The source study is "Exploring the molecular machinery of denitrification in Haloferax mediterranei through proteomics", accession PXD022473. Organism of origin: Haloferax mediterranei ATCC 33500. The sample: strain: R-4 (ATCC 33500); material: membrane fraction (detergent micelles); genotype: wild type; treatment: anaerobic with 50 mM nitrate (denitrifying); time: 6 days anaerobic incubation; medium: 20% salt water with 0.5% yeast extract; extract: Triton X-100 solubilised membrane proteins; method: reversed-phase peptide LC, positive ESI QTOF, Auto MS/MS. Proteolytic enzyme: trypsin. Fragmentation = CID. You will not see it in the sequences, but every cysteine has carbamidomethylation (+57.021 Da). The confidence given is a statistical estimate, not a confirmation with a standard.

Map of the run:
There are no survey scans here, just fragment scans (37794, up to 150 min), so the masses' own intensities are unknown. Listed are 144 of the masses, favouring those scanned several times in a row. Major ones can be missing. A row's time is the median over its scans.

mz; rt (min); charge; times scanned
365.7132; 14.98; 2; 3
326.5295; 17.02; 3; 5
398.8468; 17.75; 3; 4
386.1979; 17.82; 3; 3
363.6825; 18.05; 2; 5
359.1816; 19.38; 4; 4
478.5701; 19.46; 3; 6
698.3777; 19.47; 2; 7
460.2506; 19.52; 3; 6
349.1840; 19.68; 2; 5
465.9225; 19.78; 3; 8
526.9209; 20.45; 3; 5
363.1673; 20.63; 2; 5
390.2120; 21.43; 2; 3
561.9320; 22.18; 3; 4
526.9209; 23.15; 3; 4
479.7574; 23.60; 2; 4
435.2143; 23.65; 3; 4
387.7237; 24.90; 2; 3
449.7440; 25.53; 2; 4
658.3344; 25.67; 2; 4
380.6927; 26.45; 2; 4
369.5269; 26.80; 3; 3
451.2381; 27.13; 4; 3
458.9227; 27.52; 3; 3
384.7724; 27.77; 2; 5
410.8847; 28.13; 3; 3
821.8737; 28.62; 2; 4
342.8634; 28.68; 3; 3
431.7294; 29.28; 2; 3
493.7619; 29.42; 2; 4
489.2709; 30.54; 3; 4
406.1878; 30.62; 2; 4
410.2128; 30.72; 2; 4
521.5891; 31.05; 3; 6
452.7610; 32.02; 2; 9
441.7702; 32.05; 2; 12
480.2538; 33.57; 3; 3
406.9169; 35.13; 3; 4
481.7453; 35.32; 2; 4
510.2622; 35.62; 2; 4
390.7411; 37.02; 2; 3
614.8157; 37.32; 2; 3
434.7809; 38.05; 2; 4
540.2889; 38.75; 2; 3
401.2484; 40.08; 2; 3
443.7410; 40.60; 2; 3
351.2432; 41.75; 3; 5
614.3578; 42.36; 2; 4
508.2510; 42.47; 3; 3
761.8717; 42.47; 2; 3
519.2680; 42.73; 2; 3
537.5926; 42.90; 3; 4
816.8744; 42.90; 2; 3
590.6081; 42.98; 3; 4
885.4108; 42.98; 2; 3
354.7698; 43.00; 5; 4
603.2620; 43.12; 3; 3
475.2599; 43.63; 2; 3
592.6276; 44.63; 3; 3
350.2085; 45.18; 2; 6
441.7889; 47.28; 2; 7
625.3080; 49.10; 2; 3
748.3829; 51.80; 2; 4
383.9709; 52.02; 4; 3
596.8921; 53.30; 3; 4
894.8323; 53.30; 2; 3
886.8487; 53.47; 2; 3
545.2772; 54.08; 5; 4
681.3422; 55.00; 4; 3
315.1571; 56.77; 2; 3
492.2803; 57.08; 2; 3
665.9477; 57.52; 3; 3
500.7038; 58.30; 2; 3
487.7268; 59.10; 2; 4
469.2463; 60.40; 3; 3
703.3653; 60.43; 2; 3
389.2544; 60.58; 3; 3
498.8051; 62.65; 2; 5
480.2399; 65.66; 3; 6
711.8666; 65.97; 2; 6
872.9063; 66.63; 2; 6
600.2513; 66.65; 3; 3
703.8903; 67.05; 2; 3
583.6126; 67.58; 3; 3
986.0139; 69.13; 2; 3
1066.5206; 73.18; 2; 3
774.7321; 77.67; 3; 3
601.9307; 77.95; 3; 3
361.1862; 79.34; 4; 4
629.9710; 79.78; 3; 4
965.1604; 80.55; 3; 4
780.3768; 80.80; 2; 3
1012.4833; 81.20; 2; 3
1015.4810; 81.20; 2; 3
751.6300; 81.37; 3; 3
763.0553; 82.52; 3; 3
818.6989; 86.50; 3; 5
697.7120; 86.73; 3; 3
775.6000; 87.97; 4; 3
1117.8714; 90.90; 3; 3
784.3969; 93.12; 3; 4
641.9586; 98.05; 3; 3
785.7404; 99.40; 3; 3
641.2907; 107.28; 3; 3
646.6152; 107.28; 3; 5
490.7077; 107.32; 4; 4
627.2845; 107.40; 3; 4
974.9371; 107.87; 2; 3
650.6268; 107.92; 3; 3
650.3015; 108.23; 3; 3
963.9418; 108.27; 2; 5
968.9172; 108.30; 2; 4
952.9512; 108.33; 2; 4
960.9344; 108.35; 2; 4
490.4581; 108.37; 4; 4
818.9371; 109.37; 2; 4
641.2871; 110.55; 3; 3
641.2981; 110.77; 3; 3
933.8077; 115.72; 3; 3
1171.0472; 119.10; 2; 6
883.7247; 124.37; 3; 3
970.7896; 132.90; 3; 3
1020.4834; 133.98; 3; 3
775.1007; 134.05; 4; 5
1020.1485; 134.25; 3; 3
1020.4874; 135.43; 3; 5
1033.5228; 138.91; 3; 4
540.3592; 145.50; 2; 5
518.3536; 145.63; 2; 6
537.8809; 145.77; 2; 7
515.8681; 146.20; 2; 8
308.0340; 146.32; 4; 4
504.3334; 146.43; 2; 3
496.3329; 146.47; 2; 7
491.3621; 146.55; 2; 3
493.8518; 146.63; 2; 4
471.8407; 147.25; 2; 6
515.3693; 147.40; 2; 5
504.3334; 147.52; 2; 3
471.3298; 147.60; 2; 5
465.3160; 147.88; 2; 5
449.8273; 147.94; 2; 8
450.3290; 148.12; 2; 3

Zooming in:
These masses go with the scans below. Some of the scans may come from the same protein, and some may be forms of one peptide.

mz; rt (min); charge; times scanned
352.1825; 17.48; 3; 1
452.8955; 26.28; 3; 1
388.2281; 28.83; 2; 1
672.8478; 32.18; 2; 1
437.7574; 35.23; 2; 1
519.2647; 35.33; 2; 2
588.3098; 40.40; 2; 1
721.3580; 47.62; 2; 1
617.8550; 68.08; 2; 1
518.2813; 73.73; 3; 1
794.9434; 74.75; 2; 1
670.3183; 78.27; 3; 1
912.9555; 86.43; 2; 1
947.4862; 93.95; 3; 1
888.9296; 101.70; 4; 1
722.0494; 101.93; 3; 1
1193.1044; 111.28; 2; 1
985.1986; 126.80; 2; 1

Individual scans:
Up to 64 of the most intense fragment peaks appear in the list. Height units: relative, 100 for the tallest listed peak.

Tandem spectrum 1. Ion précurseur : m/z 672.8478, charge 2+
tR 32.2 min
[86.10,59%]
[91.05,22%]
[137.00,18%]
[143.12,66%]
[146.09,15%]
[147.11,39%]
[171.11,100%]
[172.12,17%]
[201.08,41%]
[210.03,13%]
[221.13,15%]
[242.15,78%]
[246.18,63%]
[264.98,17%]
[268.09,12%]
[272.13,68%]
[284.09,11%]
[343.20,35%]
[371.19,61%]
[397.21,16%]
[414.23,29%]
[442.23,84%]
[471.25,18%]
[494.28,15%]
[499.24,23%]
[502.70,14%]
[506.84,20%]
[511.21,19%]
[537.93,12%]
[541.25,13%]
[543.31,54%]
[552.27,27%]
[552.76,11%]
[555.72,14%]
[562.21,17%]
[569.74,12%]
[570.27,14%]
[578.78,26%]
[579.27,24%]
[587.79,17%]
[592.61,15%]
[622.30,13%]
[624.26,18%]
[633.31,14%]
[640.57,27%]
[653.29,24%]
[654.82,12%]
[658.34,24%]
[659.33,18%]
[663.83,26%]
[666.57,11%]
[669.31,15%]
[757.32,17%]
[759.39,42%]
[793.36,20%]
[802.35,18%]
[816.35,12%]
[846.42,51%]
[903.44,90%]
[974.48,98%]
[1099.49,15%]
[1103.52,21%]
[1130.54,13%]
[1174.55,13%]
Matched peaks: b2 (171.11), y10 (974.48), y9 (903.44), b5 (442.23), b3 (242.15), a2 (143.12), y2 (246.18), b4 (371.19), imm(L/I) (86.10), y5 (543.31), y8 (846.42), y7 (759.39), y1 (147.11), a5 (414.23), y11^2 (552.27), parent-H2O^2 (663.83), y12-H2O^2 (578.78), y12-NH3^2 (579.27), y6 (658.34), b6 (499.24), y11 (1103.52), a6 (471.25), b9 (802.35), y12^2 (587.79), int. PAEV (397.21), b8-H2O (669.31), b12 (1099.49), y12 (1174.55)
Best match: GIAEAGSTDPAEVK
Conf.: very likely, 90%
Protein: Amino acid-binding protein (BM92_16195, A0A059TWW0)

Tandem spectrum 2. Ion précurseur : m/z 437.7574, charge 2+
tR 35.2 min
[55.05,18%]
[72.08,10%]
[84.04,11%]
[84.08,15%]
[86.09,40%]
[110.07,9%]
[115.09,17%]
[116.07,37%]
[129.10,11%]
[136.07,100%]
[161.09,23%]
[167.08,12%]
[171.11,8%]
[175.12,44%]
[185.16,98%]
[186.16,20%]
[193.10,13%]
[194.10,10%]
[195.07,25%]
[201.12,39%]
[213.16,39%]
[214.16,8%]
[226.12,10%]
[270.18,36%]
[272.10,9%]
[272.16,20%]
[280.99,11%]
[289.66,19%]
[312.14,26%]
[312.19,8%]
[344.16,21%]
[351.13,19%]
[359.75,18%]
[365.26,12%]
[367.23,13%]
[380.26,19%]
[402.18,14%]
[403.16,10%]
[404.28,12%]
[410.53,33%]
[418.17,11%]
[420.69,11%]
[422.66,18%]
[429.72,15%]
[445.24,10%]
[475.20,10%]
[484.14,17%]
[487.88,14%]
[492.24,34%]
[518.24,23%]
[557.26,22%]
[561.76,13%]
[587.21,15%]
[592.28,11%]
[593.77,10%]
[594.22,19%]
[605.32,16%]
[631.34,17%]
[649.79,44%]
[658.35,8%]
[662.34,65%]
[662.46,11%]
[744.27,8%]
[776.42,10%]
Matched peaks: a2 (185.16), y6 (662.34), y1 (175.12), imm(L/I) (86.09), b2 (213.16), b3 (270.18), y4 (492.24), y5 (605.32), b4-H2O (365.26), imm(V) (72.08)
Best match: VLGITSER
Conf.: very likely, 90%
Protein: Glycerol-3-phosphate dehydrogenase (glpC, I3R4Z7)

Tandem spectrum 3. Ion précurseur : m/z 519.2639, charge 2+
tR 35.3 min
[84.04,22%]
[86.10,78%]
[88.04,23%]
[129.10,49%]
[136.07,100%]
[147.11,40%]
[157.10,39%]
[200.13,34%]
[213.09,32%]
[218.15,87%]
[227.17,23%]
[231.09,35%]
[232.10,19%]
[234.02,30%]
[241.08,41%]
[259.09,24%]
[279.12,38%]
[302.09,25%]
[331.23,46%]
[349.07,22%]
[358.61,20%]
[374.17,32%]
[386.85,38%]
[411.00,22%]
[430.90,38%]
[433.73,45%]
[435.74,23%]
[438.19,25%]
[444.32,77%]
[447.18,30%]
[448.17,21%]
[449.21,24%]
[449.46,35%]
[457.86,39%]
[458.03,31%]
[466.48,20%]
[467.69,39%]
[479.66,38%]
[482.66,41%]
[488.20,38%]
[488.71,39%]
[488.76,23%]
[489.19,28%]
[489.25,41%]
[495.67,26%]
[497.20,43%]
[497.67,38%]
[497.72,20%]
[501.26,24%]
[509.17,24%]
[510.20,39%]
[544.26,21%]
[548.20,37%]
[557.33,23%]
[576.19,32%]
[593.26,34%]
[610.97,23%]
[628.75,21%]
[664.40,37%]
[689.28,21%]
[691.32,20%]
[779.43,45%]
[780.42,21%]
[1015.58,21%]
Matched peaks: imm(Y) (136.07), y2 (218.15), imm(L/I) (86.10), y4 (444.32), y1-H2O (129.10), y3 (331.23), y7 (779.43), b2-H2O (241.08), y1 (147.11), y6 (664.40), a2 (231.09), b5-H2O (576.19), b2 (259.09), imm(D) (88.04), imm(E-H2O) (84.04), b6-H2O (689.28)
Best match: EEDGYIIAK
Conf.: near certain, 99%
Protein: Thioredoxin reductase (trxB, I3R3N7)

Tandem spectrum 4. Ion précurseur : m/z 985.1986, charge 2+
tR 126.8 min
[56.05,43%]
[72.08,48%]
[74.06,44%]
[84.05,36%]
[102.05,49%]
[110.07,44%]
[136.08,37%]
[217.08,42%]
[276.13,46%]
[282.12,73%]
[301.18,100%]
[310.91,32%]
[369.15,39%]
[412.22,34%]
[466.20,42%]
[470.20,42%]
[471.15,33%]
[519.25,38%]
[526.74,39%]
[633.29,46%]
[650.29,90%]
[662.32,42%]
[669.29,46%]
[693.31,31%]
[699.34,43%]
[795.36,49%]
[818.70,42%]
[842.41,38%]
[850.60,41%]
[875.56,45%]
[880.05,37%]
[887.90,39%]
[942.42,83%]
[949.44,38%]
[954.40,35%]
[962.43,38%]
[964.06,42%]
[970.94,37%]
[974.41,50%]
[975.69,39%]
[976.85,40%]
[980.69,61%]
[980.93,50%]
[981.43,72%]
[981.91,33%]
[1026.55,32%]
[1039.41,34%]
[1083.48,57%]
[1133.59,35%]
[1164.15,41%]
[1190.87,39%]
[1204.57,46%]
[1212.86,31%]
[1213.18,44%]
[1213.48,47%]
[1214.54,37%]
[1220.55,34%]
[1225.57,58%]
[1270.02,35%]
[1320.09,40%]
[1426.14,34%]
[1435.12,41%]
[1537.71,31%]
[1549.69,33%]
Matched peaks: -
Best match: not identified

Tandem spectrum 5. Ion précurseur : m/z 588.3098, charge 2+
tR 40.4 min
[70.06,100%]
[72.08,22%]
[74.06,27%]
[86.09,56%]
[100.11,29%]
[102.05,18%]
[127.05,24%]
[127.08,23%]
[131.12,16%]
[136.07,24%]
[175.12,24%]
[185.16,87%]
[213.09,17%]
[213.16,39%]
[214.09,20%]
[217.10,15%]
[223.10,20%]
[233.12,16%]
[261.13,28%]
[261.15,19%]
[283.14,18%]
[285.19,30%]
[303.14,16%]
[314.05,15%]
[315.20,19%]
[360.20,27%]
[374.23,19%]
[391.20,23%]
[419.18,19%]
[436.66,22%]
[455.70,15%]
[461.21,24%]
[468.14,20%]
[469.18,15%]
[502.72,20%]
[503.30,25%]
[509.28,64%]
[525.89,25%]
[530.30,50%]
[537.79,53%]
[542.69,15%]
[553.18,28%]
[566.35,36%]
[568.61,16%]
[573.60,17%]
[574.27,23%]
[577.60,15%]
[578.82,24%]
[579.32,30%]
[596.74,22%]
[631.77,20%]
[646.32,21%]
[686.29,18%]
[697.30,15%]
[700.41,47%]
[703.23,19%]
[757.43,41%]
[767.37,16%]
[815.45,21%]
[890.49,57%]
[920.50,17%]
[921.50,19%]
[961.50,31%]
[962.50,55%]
Matched peaks: imm(P) (70.06), y10^2 (509.28), imm(L/I) (86.09), y11^2 (537.79), y5 (530.30), y7 (700.41), y8 (757.43), y3 (360.20), a1 (74.06), imm(Y) (136.07), y1 (175.12), int. YGGL (391.20), imm(V) (72.08), b7 (646.32), y9 M+1 (921.50), y9 (920.50)
Best match: TGPYGGLAVGQR
Conf.: near certain, 99%
Protein: Amino acid-binding protein (BM92_16195, A0A059TWW0)

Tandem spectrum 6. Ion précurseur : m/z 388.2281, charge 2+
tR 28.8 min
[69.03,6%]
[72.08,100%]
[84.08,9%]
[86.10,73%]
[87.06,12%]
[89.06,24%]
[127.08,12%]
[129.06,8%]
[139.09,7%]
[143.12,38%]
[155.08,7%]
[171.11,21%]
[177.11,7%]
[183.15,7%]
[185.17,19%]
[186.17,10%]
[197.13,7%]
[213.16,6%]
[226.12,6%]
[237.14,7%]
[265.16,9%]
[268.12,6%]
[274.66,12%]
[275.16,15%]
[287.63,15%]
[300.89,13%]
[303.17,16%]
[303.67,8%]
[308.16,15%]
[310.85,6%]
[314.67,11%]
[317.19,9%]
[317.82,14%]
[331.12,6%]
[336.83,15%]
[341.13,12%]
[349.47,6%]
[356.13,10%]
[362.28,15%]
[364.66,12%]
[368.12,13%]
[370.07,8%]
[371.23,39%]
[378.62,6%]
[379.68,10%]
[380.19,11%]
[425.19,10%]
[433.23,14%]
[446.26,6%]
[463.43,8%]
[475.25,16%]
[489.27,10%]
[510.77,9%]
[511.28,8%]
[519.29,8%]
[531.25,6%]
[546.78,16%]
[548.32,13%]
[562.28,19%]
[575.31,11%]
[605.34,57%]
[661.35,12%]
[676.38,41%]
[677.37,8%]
Matched peaks: imm(V) (72.08), imm(L/I) (86.10), y5 (605.34), y6 (676.38), a2 (143.12), b2 (171.11), y5^2 (303.17), y4 (548.32), y4^2 (274.66), int. AGP (226.12)
Best match: VAGPLYR
Conf.: likely, 70%
Protein: Pyruvate kinase (pyk, I3R2N6), if the peptide is right

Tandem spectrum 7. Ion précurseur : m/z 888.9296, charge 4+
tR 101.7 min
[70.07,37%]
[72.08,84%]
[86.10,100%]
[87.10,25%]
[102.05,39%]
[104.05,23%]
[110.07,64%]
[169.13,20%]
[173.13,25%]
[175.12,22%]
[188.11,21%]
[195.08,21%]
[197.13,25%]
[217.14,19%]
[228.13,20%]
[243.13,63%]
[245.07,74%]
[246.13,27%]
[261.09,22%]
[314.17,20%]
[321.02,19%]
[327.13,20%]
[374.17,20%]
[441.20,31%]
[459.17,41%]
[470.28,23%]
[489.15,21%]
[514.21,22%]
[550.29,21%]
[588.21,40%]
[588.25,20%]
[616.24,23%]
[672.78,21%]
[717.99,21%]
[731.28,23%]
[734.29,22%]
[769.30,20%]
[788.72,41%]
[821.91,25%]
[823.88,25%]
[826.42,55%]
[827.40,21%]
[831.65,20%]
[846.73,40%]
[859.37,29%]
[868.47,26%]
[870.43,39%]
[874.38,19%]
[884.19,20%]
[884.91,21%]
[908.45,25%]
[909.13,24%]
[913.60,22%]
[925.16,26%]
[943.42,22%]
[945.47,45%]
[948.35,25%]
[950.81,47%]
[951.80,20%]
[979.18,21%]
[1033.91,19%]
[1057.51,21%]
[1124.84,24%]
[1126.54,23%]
Matched peaks: imm(L/I) (86.10), imm(V) (72.08), imm(H) (110.07), y23^3 (826.42), y26^3 (950.81), y22^3 (788.72), b4 (459.17), b5 (588.21), imm(E) (102.05), imm(M) (104.05), b8 (943.42), y1 (175.12), int. ELM (374.17)
Best match: VDEDEIELMLNTEATELHGSAEEGVDHVTLVR isolated at M+2
Conf.: long shot, 30%
Other candidates: VDEDEIELMLN(deam)TEATELHGSAEEGVDHVTLVR isolated at M+1, long shot, 5%
A deamidated peptide is hard to tell from a heavier isotope of the unmodified one.
Protein: Thioredoxin reductase (trxB, I3R3N7), if the peptide is right

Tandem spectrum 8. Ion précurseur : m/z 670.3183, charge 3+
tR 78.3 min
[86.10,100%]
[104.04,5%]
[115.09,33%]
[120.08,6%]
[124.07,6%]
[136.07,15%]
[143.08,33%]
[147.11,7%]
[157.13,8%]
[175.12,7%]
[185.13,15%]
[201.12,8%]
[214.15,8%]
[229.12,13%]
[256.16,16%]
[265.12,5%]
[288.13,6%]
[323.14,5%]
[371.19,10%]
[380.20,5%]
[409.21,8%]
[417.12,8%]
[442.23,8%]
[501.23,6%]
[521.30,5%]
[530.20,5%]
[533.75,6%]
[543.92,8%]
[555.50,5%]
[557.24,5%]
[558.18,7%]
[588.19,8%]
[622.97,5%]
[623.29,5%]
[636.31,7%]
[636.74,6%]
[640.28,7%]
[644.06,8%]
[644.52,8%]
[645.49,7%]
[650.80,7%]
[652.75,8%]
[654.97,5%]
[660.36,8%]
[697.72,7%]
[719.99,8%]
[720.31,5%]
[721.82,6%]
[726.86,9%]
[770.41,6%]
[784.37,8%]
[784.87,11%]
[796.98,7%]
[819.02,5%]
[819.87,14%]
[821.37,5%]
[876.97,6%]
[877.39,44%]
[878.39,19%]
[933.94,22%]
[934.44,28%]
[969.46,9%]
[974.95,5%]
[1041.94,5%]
Matched peaks: imm(L/I) (86.10), y14^2 (877.39), b2 (143.08), a2 (115.09), y15^2 M+1 (934.44), y15^2 (933.94), b3 (256.16), int. AL (185.13), y13^2 (819.87), int. LD (229.12), y12^2 M+1 (784.87), b4 (371.19), y16^2 (969.46), y11^2 (726.86), y12^2 (784.37), int. DADD (417.12), b5 (442.23), int. AL-CO (157.13), y1 (147.11)
Best match: AALDADDYLEELEREEK
Conf.: very likely, 90%
Protein: Thioredoxin reductase (trxB, I3R3N7)

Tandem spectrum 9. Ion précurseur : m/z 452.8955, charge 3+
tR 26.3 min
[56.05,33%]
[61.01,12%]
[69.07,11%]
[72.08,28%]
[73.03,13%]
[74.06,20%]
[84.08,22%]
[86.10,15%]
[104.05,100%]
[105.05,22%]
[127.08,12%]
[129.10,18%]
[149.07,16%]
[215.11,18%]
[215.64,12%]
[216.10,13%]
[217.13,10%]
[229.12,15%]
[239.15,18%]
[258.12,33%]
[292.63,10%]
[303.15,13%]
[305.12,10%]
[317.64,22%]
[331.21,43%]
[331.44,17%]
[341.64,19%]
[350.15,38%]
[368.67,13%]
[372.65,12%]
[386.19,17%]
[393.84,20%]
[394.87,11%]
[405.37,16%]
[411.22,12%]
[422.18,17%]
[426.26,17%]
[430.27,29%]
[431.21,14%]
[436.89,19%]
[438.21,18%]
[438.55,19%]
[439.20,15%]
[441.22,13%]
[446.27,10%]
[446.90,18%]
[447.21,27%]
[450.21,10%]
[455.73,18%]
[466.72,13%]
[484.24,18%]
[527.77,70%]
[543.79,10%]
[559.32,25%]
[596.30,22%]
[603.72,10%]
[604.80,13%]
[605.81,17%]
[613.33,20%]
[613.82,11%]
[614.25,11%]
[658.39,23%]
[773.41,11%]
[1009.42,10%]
Matched peaks: imm(M) (104.05), y10^2 (527.77), y3 (331.21), b6^2 (350.15), y4 (430.27), imm(V) (72.08), b4 (447.21), y5 (559.32), y6 (658.39), y11^2 (613.33), b6-NH3^2 (341.64), y2-NH3 (215.11), parent-H2O^3 (446.90), y8^2 (455.73), y9^2 (484.24), int. VE (229.12), y11-NH3^2 (604.80), b2 (303.15), y4^2 (215.64), y7 (773.41)
Best match: MK(carb)SGHDVEVVGR
Conf.: very likely, 85%
Other candidates: (carb)-MKSGHDVEVVGR, long shot, 5%
These differ only in where the modification sits.
Protein: Amino acid-binding protein (BM92_16195, A0A059TWW0)

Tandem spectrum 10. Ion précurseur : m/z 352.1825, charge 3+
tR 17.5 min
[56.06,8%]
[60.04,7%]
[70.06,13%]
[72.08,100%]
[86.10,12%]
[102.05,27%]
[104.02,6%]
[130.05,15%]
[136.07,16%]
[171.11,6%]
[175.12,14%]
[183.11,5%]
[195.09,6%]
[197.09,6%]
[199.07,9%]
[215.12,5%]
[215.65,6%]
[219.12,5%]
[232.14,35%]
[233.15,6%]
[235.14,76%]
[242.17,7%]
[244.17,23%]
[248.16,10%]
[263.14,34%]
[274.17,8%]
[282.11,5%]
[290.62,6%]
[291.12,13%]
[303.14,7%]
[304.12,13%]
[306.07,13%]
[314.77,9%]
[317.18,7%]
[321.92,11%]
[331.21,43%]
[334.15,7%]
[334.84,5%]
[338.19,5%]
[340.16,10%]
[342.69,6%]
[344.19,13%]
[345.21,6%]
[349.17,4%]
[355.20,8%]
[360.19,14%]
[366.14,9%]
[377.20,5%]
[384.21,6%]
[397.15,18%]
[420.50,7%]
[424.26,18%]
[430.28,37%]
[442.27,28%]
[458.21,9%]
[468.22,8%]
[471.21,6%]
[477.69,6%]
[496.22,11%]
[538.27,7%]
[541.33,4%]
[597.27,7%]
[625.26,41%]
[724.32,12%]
Relative to scan 9, this peptide measures about 302.14 Da lighter. The peaks in common include that scan's y3, y4 and y4^2.
Matched peaks: imm(V) (72.08), y3 (331.21), b6 (625.26), y4 (430.28), y2 (232.14), imm(E) (102.05), b4 (397.15), y1 (175.12), b6-H2O^2 (304.12), b7 (724.32), b5 (496.22), b4^2 (199.07), a5 (468.22), a1 (60.04), a6 (597.27), y4^2 (215.65), y2 M+1 (233.15), b3 (282.11)
Best match: SGHDVEVVGR
Conf.: near certain, 99%
Protein: Amino acid-binding protein (BM92_16195, A0A059TWW0)

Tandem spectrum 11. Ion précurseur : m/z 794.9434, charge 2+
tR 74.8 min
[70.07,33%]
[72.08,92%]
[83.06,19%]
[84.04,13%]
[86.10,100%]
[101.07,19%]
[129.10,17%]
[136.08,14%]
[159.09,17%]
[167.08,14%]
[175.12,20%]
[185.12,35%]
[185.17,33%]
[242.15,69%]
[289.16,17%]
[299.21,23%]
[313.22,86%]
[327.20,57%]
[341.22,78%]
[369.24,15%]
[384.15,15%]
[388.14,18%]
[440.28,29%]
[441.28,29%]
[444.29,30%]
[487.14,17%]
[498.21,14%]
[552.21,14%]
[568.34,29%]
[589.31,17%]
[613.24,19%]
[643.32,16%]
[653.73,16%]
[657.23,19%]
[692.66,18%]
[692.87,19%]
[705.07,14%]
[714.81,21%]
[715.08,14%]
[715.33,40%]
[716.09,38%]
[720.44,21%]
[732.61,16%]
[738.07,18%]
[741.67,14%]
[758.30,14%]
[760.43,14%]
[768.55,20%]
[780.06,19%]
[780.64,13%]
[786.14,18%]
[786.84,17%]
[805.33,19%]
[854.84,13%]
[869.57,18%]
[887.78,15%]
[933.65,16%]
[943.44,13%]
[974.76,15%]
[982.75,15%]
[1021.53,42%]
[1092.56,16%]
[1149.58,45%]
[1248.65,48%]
Matched peaks: imm(L/I) (86.10), imm(V) (72.08), a4 (313.22), b4 (341.22), b3 (242.15), int. AGVV (327.20), y12 (1248.65), y11 (1149.58), y9 (1021.53), b2 (185.12), y4 (444.29), b7 (568.34), b5 (440.28), y6 (720.44), y1 (175.12), y10 (1092.56), imm(Y) (136.08)
Best match: IAGVVGADDAYIGIVR
Conf.: near certain, 99%
Protein: IMP cyclohydrolase (purO, I3R0J5)

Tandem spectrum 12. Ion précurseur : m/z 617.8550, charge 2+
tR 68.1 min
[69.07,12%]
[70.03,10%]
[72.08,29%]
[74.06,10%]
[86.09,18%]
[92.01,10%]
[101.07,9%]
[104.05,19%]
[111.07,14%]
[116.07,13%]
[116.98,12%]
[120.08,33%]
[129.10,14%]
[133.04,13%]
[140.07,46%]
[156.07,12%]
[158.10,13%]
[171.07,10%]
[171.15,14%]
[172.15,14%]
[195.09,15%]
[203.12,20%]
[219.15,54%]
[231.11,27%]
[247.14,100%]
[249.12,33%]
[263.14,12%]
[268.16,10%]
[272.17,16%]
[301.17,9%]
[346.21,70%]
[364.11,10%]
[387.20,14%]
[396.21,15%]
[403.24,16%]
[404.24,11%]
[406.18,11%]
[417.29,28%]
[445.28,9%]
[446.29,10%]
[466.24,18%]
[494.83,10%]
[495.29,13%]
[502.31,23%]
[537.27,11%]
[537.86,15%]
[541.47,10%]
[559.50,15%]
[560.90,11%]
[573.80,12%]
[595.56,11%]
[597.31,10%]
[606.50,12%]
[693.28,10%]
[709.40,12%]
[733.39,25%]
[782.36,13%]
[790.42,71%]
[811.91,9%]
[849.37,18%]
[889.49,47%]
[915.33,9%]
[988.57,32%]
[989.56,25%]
Matched peaks: b2 (247.14), y8 (790.42), b3 (346.21), a2 (219.15), y9 (889.49), imm(F) (120.08), y10 (988.57), imm(V) (72.08), a4 (417.29), y7 (733.39), b5 (502.31), y4 (466.24), imm(L/I) (86.09), y8-NH3^2 (387.20), b4 (445.28)
Best match: FVVVGPGIGAYR
Conf.: very likely, 90%
Protein: IMP cyclohydrolase (purO, I3R0J5)

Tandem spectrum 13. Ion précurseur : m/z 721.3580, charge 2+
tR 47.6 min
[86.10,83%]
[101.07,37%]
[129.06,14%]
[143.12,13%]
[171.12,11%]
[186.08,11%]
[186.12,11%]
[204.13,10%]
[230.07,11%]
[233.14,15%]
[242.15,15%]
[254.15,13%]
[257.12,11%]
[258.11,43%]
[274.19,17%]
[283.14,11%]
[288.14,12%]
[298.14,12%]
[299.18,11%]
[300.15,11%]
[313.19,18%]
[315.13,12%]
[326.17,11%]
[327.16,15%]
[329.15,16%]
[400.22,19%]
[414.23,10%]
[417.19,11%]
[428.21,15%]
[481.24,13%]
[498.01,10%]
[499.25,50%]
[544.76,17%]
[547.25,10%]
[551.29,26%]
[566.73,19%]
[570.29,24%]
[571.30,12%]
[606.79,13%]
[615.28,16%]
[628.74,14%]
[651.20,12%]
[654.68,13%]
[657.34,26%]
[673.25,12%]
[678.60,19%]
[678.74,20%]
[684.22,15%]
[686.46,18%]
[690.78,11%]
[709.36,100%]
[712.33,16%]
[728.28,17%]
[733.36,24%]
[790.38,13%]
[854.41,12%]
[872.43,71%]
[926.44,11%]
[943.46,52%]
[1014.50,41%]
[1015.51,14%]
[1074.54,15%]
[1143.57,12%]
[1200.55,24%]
Matched peaks: y7 (709.36), imm(L/I) (86.10), y8 (872.43), y9 (943.46), b6 (499.25), int. GEA (258.11), y10 (1014.50), a2 (101.07), y5 (551.29), y13^2 (657.34), b8 (733.36), y12 (1200.55), b7 (570.29), a5 (400.22), y2 (274.19), b5 (428.21), b3 (242.15), b9 (790.38), b6-H2O (481.24), y8-H2O (854.41), int. LGE (300.15), b4 (299.18), y9-NH3 (926.44)
Best match: GALGEAAYGTYGGVR
Conf.: near certain, 99%
Protein: Amino acid-binding protein (BM92_16195, A0A059TWW0)

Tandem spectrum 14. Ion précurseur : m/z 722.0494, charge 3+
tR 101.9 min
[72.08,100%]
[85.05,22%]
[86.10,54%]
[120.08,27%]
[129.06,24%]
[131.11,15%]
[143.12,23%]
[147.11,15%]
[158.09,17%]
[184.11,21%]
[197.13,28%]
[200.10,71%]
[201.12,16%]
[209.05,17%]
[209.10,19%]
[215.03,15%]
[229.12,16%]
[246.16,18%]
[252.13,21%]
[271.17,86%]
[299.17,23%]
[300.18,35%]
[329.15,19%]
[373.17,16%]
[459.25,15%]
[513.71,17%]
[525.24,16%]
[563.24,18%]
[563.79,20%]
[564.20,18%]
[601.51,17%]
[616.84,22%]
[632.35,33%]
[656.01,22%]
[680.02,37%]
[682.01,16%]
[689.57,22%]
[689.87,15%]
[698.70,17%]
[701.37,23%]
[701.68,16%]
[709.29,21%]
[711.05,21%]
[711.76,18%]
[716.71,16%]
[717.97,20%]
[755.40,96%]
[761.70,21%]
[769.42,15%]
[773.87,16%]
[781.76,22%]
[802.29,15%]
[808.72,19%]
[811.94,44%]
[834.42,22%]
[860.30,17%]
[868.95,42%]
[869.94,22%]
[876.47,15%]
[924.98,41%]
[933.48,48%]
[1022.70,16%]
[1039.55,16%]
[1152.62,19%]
Matched peaks: imm(V) (72.08), y14^2 (755.40), a4 (271.17), b3 (200.10), imm(L/I) (86.10), y17^2 (933.48), y15^2 (811.94), y16^2 (868.95), y17-NH3^2 (924.98), y6 (632.35), b4 (299.17), y11 (1152.62), y2 (246.16), y10 (1039.55), b6-NH3 (525.24), y4-NH3 (459.25), y7 (769.42)
Best match: AGAVENLDEIIQAAHGVMVAR
Conf.: near certain, 99%
Protein: Pyruvate kinase (pyk, I3R2N6)

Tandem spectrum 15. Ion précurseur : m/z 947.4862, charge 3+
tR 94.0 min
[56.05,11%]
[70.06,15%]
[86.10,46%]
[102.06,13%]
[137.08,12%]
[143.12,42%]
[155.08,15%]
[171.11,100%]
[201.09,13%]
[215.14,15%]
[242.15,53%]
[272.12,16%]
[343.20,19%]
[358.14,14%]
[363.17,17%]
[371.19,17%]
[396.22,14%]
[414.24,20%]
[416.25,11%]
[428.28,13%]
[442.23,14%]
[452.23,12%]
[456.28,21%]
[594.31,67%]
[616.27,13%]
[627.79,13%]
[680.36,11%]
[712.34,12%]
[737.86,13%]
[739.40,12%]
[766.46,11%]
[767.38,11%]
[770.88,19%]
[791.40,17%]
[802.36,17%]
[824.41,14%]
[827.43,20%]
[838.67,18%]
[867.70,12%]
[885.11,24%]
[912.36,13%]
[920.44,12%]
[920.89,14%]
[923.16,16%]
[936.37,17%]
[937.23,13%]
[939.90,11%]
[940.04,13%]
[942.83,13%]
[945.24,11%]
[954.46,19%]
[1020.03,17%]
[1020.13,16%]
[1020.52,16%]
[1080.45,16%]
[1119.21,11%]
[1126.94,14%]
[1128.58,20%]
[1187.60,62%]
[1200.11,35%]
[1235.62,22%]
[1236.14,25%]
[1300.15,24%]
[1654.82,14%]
Compared with scan 1, this peptide measures about 1495.76 Da heavier. Shared peaks include that scan's b2, b3, b4, b5 and b9. Shifted by that mass, divided by the ion's charge: scan 1's y11^2 to 1300.15 (y25^2 here).
Matched peaks: b2 (171.11), y11^2 (594.31), y11 (1187.60), b3 (242.15), imm(L/I) (86.10), a2 (143.12), y23^2 (1200.11), y25^2 (1300.15), y24^2 (1235.62), int. KDVL (456.28), b17^2 (827.43), b16^2 (770.88), y19^2 (1020.03), b9 (802.36), y7 (791.40), b4 (371.19), int. AEA (272.12), int. PG (155.08), imm(P) (70.06), b5 (442.23), int. AE (201.09), b15-H2O^2 (712.34), y8 (920.44)
Best match: GIAEAGSTDPAEVKDVLPGLEMDTVLGR
Conf.: very likely, 90%
Protein: Amino acid-binding protein (BM92_16195, A0A059TWW0)

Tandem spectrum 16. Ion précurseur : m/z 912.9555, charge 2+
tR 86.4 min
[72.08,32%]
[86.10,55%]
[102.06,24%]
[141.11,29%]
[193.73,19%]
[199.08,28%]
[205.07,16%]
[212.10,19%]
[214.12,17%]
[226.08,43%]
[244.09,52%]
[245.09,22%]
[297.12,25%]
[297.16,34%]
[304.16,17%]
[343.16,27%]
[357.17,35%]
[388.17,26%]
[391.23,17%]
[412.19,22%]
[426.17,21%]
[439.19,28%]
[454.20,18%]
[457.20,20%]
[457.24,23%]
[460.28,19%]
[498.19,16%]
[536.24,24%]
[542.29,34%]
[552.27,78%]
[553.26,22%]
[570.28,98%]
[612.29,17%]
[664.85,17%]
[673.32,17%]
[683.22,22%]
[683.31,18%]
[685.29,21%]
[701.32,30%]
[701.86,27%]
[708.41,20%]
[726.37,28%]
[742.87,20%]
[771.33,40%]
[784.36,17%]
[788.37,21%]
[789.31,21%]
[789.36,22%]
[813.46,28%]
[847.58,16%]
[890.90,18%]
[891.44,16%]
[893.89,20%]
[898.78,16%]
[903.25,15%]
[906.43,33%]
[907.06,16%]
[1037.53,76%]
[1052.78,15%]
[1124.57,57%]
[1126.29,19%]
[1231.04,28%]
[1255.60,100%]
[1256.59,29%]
Matched peaks: y11 (1255.60), b5 (570.28), b5-H2O (552.27), y9 (1037.53), y10 (1124.57), imm(L/I) (86.10), b2 (244.09), b2-H2O (226.08), b7-NH3 (771.33), a5 (542.29), imm(V) (72.08), b6 (701.32), b4-H2O (439.19), b3 (343.16), a1 (102.06), b5-NH3 (553.26), b7 (788.37), b4 (457.20), y6 (708.41), y4 (460.28), b6-H2O (683.31)
Best match: ENVNLMSPTMTFSVVR
Conf.: near certain, 99%
Protein: Amino acid-binding protein (BM92_16195, A0A059TWW0)

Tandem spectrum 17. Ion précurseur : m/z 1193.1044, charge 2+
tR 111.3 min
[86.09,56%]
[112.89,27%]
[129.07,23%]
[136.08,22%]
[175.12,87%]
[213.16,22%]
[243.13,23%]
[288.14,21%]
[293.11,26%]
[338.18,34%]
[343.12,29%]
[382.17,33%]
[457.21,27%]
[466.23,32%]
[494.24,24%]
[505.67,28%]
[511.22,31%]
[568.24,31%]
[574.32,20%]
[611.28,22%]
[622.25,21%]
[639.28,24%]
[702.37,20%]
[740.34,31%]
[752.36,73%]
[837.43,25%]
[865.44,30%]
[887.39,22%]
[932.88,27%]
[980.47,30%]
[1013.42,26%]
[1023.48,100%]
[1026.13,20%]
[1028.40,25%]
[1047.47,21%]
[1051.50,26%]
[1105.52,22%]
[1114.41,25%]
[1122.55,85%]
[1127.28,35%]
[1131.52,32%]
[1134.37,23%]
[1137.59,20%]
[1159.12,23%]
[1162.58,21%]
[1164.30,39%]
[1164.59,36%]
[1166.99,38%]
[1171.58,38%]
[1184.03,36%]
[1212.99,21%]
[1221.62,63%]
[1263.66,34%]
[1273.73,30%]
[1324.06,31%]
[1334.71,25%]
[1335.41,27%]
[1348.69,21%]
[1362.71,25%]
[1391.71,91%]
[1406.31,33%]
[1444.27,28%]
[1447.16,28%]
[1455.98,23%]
Matched peaks: -
Best match: unidentified

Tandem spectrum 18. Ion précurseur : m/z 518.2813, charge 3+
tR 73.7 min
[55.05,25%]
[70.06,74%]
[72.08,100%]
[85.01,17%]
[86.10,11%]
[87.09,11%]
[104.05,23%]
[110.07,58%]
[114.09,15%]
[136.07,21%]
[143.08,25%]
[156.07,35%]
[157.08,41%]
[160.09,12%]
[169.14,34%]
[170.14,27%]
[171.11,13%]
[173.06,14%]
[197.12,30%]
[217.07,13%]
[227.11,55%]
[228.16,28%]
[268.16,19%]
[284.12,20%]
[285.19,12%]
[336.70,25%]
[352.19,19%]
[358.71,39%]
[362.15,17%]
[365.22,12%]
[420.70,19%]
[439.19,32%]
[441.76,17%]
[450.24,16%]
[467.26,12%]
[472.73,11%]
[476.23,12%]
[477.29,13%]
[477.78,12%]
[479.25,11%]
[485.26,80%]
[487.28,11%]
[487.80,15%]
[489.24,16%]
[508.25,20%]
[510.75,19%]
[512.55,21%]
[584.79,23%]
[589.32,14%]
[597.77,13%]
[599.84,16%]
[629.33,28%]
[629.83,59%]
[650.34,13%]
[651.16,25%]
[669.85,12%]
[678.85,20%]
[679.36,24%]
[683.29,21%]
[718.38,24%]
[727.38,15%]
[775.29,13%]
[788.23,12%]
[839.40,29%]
Matched peaks: -
Best match: no peptide assigned

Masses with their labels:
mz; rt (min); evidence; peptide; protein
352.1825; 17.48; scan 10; SGHDVEVVGR; Amino acid-binding protein (A0A059TWW0)
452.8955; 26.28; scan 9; MK(carb)SGHDVEVVGR (site uncertain); Amino acid-binding protein (A0A059TWW0)
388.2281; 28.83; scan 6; VAGPLYR (uncertain); pyk, if the peptide is right
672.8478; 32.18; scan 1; GIAEAGSTDPAEVK; Amino acid-binding protein (A0A059TWW0)
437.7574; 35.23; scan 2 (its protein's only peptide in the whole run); VLGITSER; glpC (rests on one peptide)
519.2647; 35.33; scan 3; EEDGYIIAK; trxB
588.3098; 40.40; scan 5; TGPYGGLAVGQR; Amino acid-binding protein (A0A059TWW0)
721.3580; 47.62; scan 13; GALGEAAYGTYGGVR; Amino acid-binding protein (A0A059TWW0)
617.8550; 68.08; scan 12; FVVVGPGIGAYR; purO
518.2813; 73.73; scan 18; unlabelled; -
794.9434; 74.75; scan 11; IAGVVGADDAYIGIVR; purO
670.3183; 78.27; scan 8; AALDADDYLEELEREEK; trxB
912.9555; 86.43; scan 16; ENVNLMSPTMTFSVVR; Amino acid-binding protein (A0A059TWW0)
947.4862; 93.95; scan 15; GIAEAGSTDPAEVKDVLPGLEMDTVLGR; Amino acid-binding protein (A0A059TWW0)
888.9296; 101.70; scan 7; VDEDEIELMLNTEATELHGSAEEGVDHVTLVR isolated at M+2 (only a guess); trxB, if the peptide is right
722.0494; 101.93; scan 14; AGAVENLDEIIQAAHGVMVAR; pyk
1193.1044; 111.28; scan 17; unlabelled; -
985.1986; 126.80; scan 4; unlabelled; -

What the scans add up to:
- Scans 1, 5, 9, 10, 13, 15 and 16: 7 peptides of Amino acid-binding protein (BM92_16195, A0A059TWW0). These scans cover residues 34-45, 183-194, 242-272 and 314-341 of its 394 residues.
- Scans 3 and 8: 2 peptides of Thioredoxin reductase (trxB, I3R3N7). These scans cover residues 278-286 and 325-341 of its 349 residues. Scan 7 may belong here too.
- Scans 11 and 12: 2 peptides of IMP cyclohydrolase (purO, I3R0J5). These scans cover residues 6-17 and 107-122 of its 190 residues.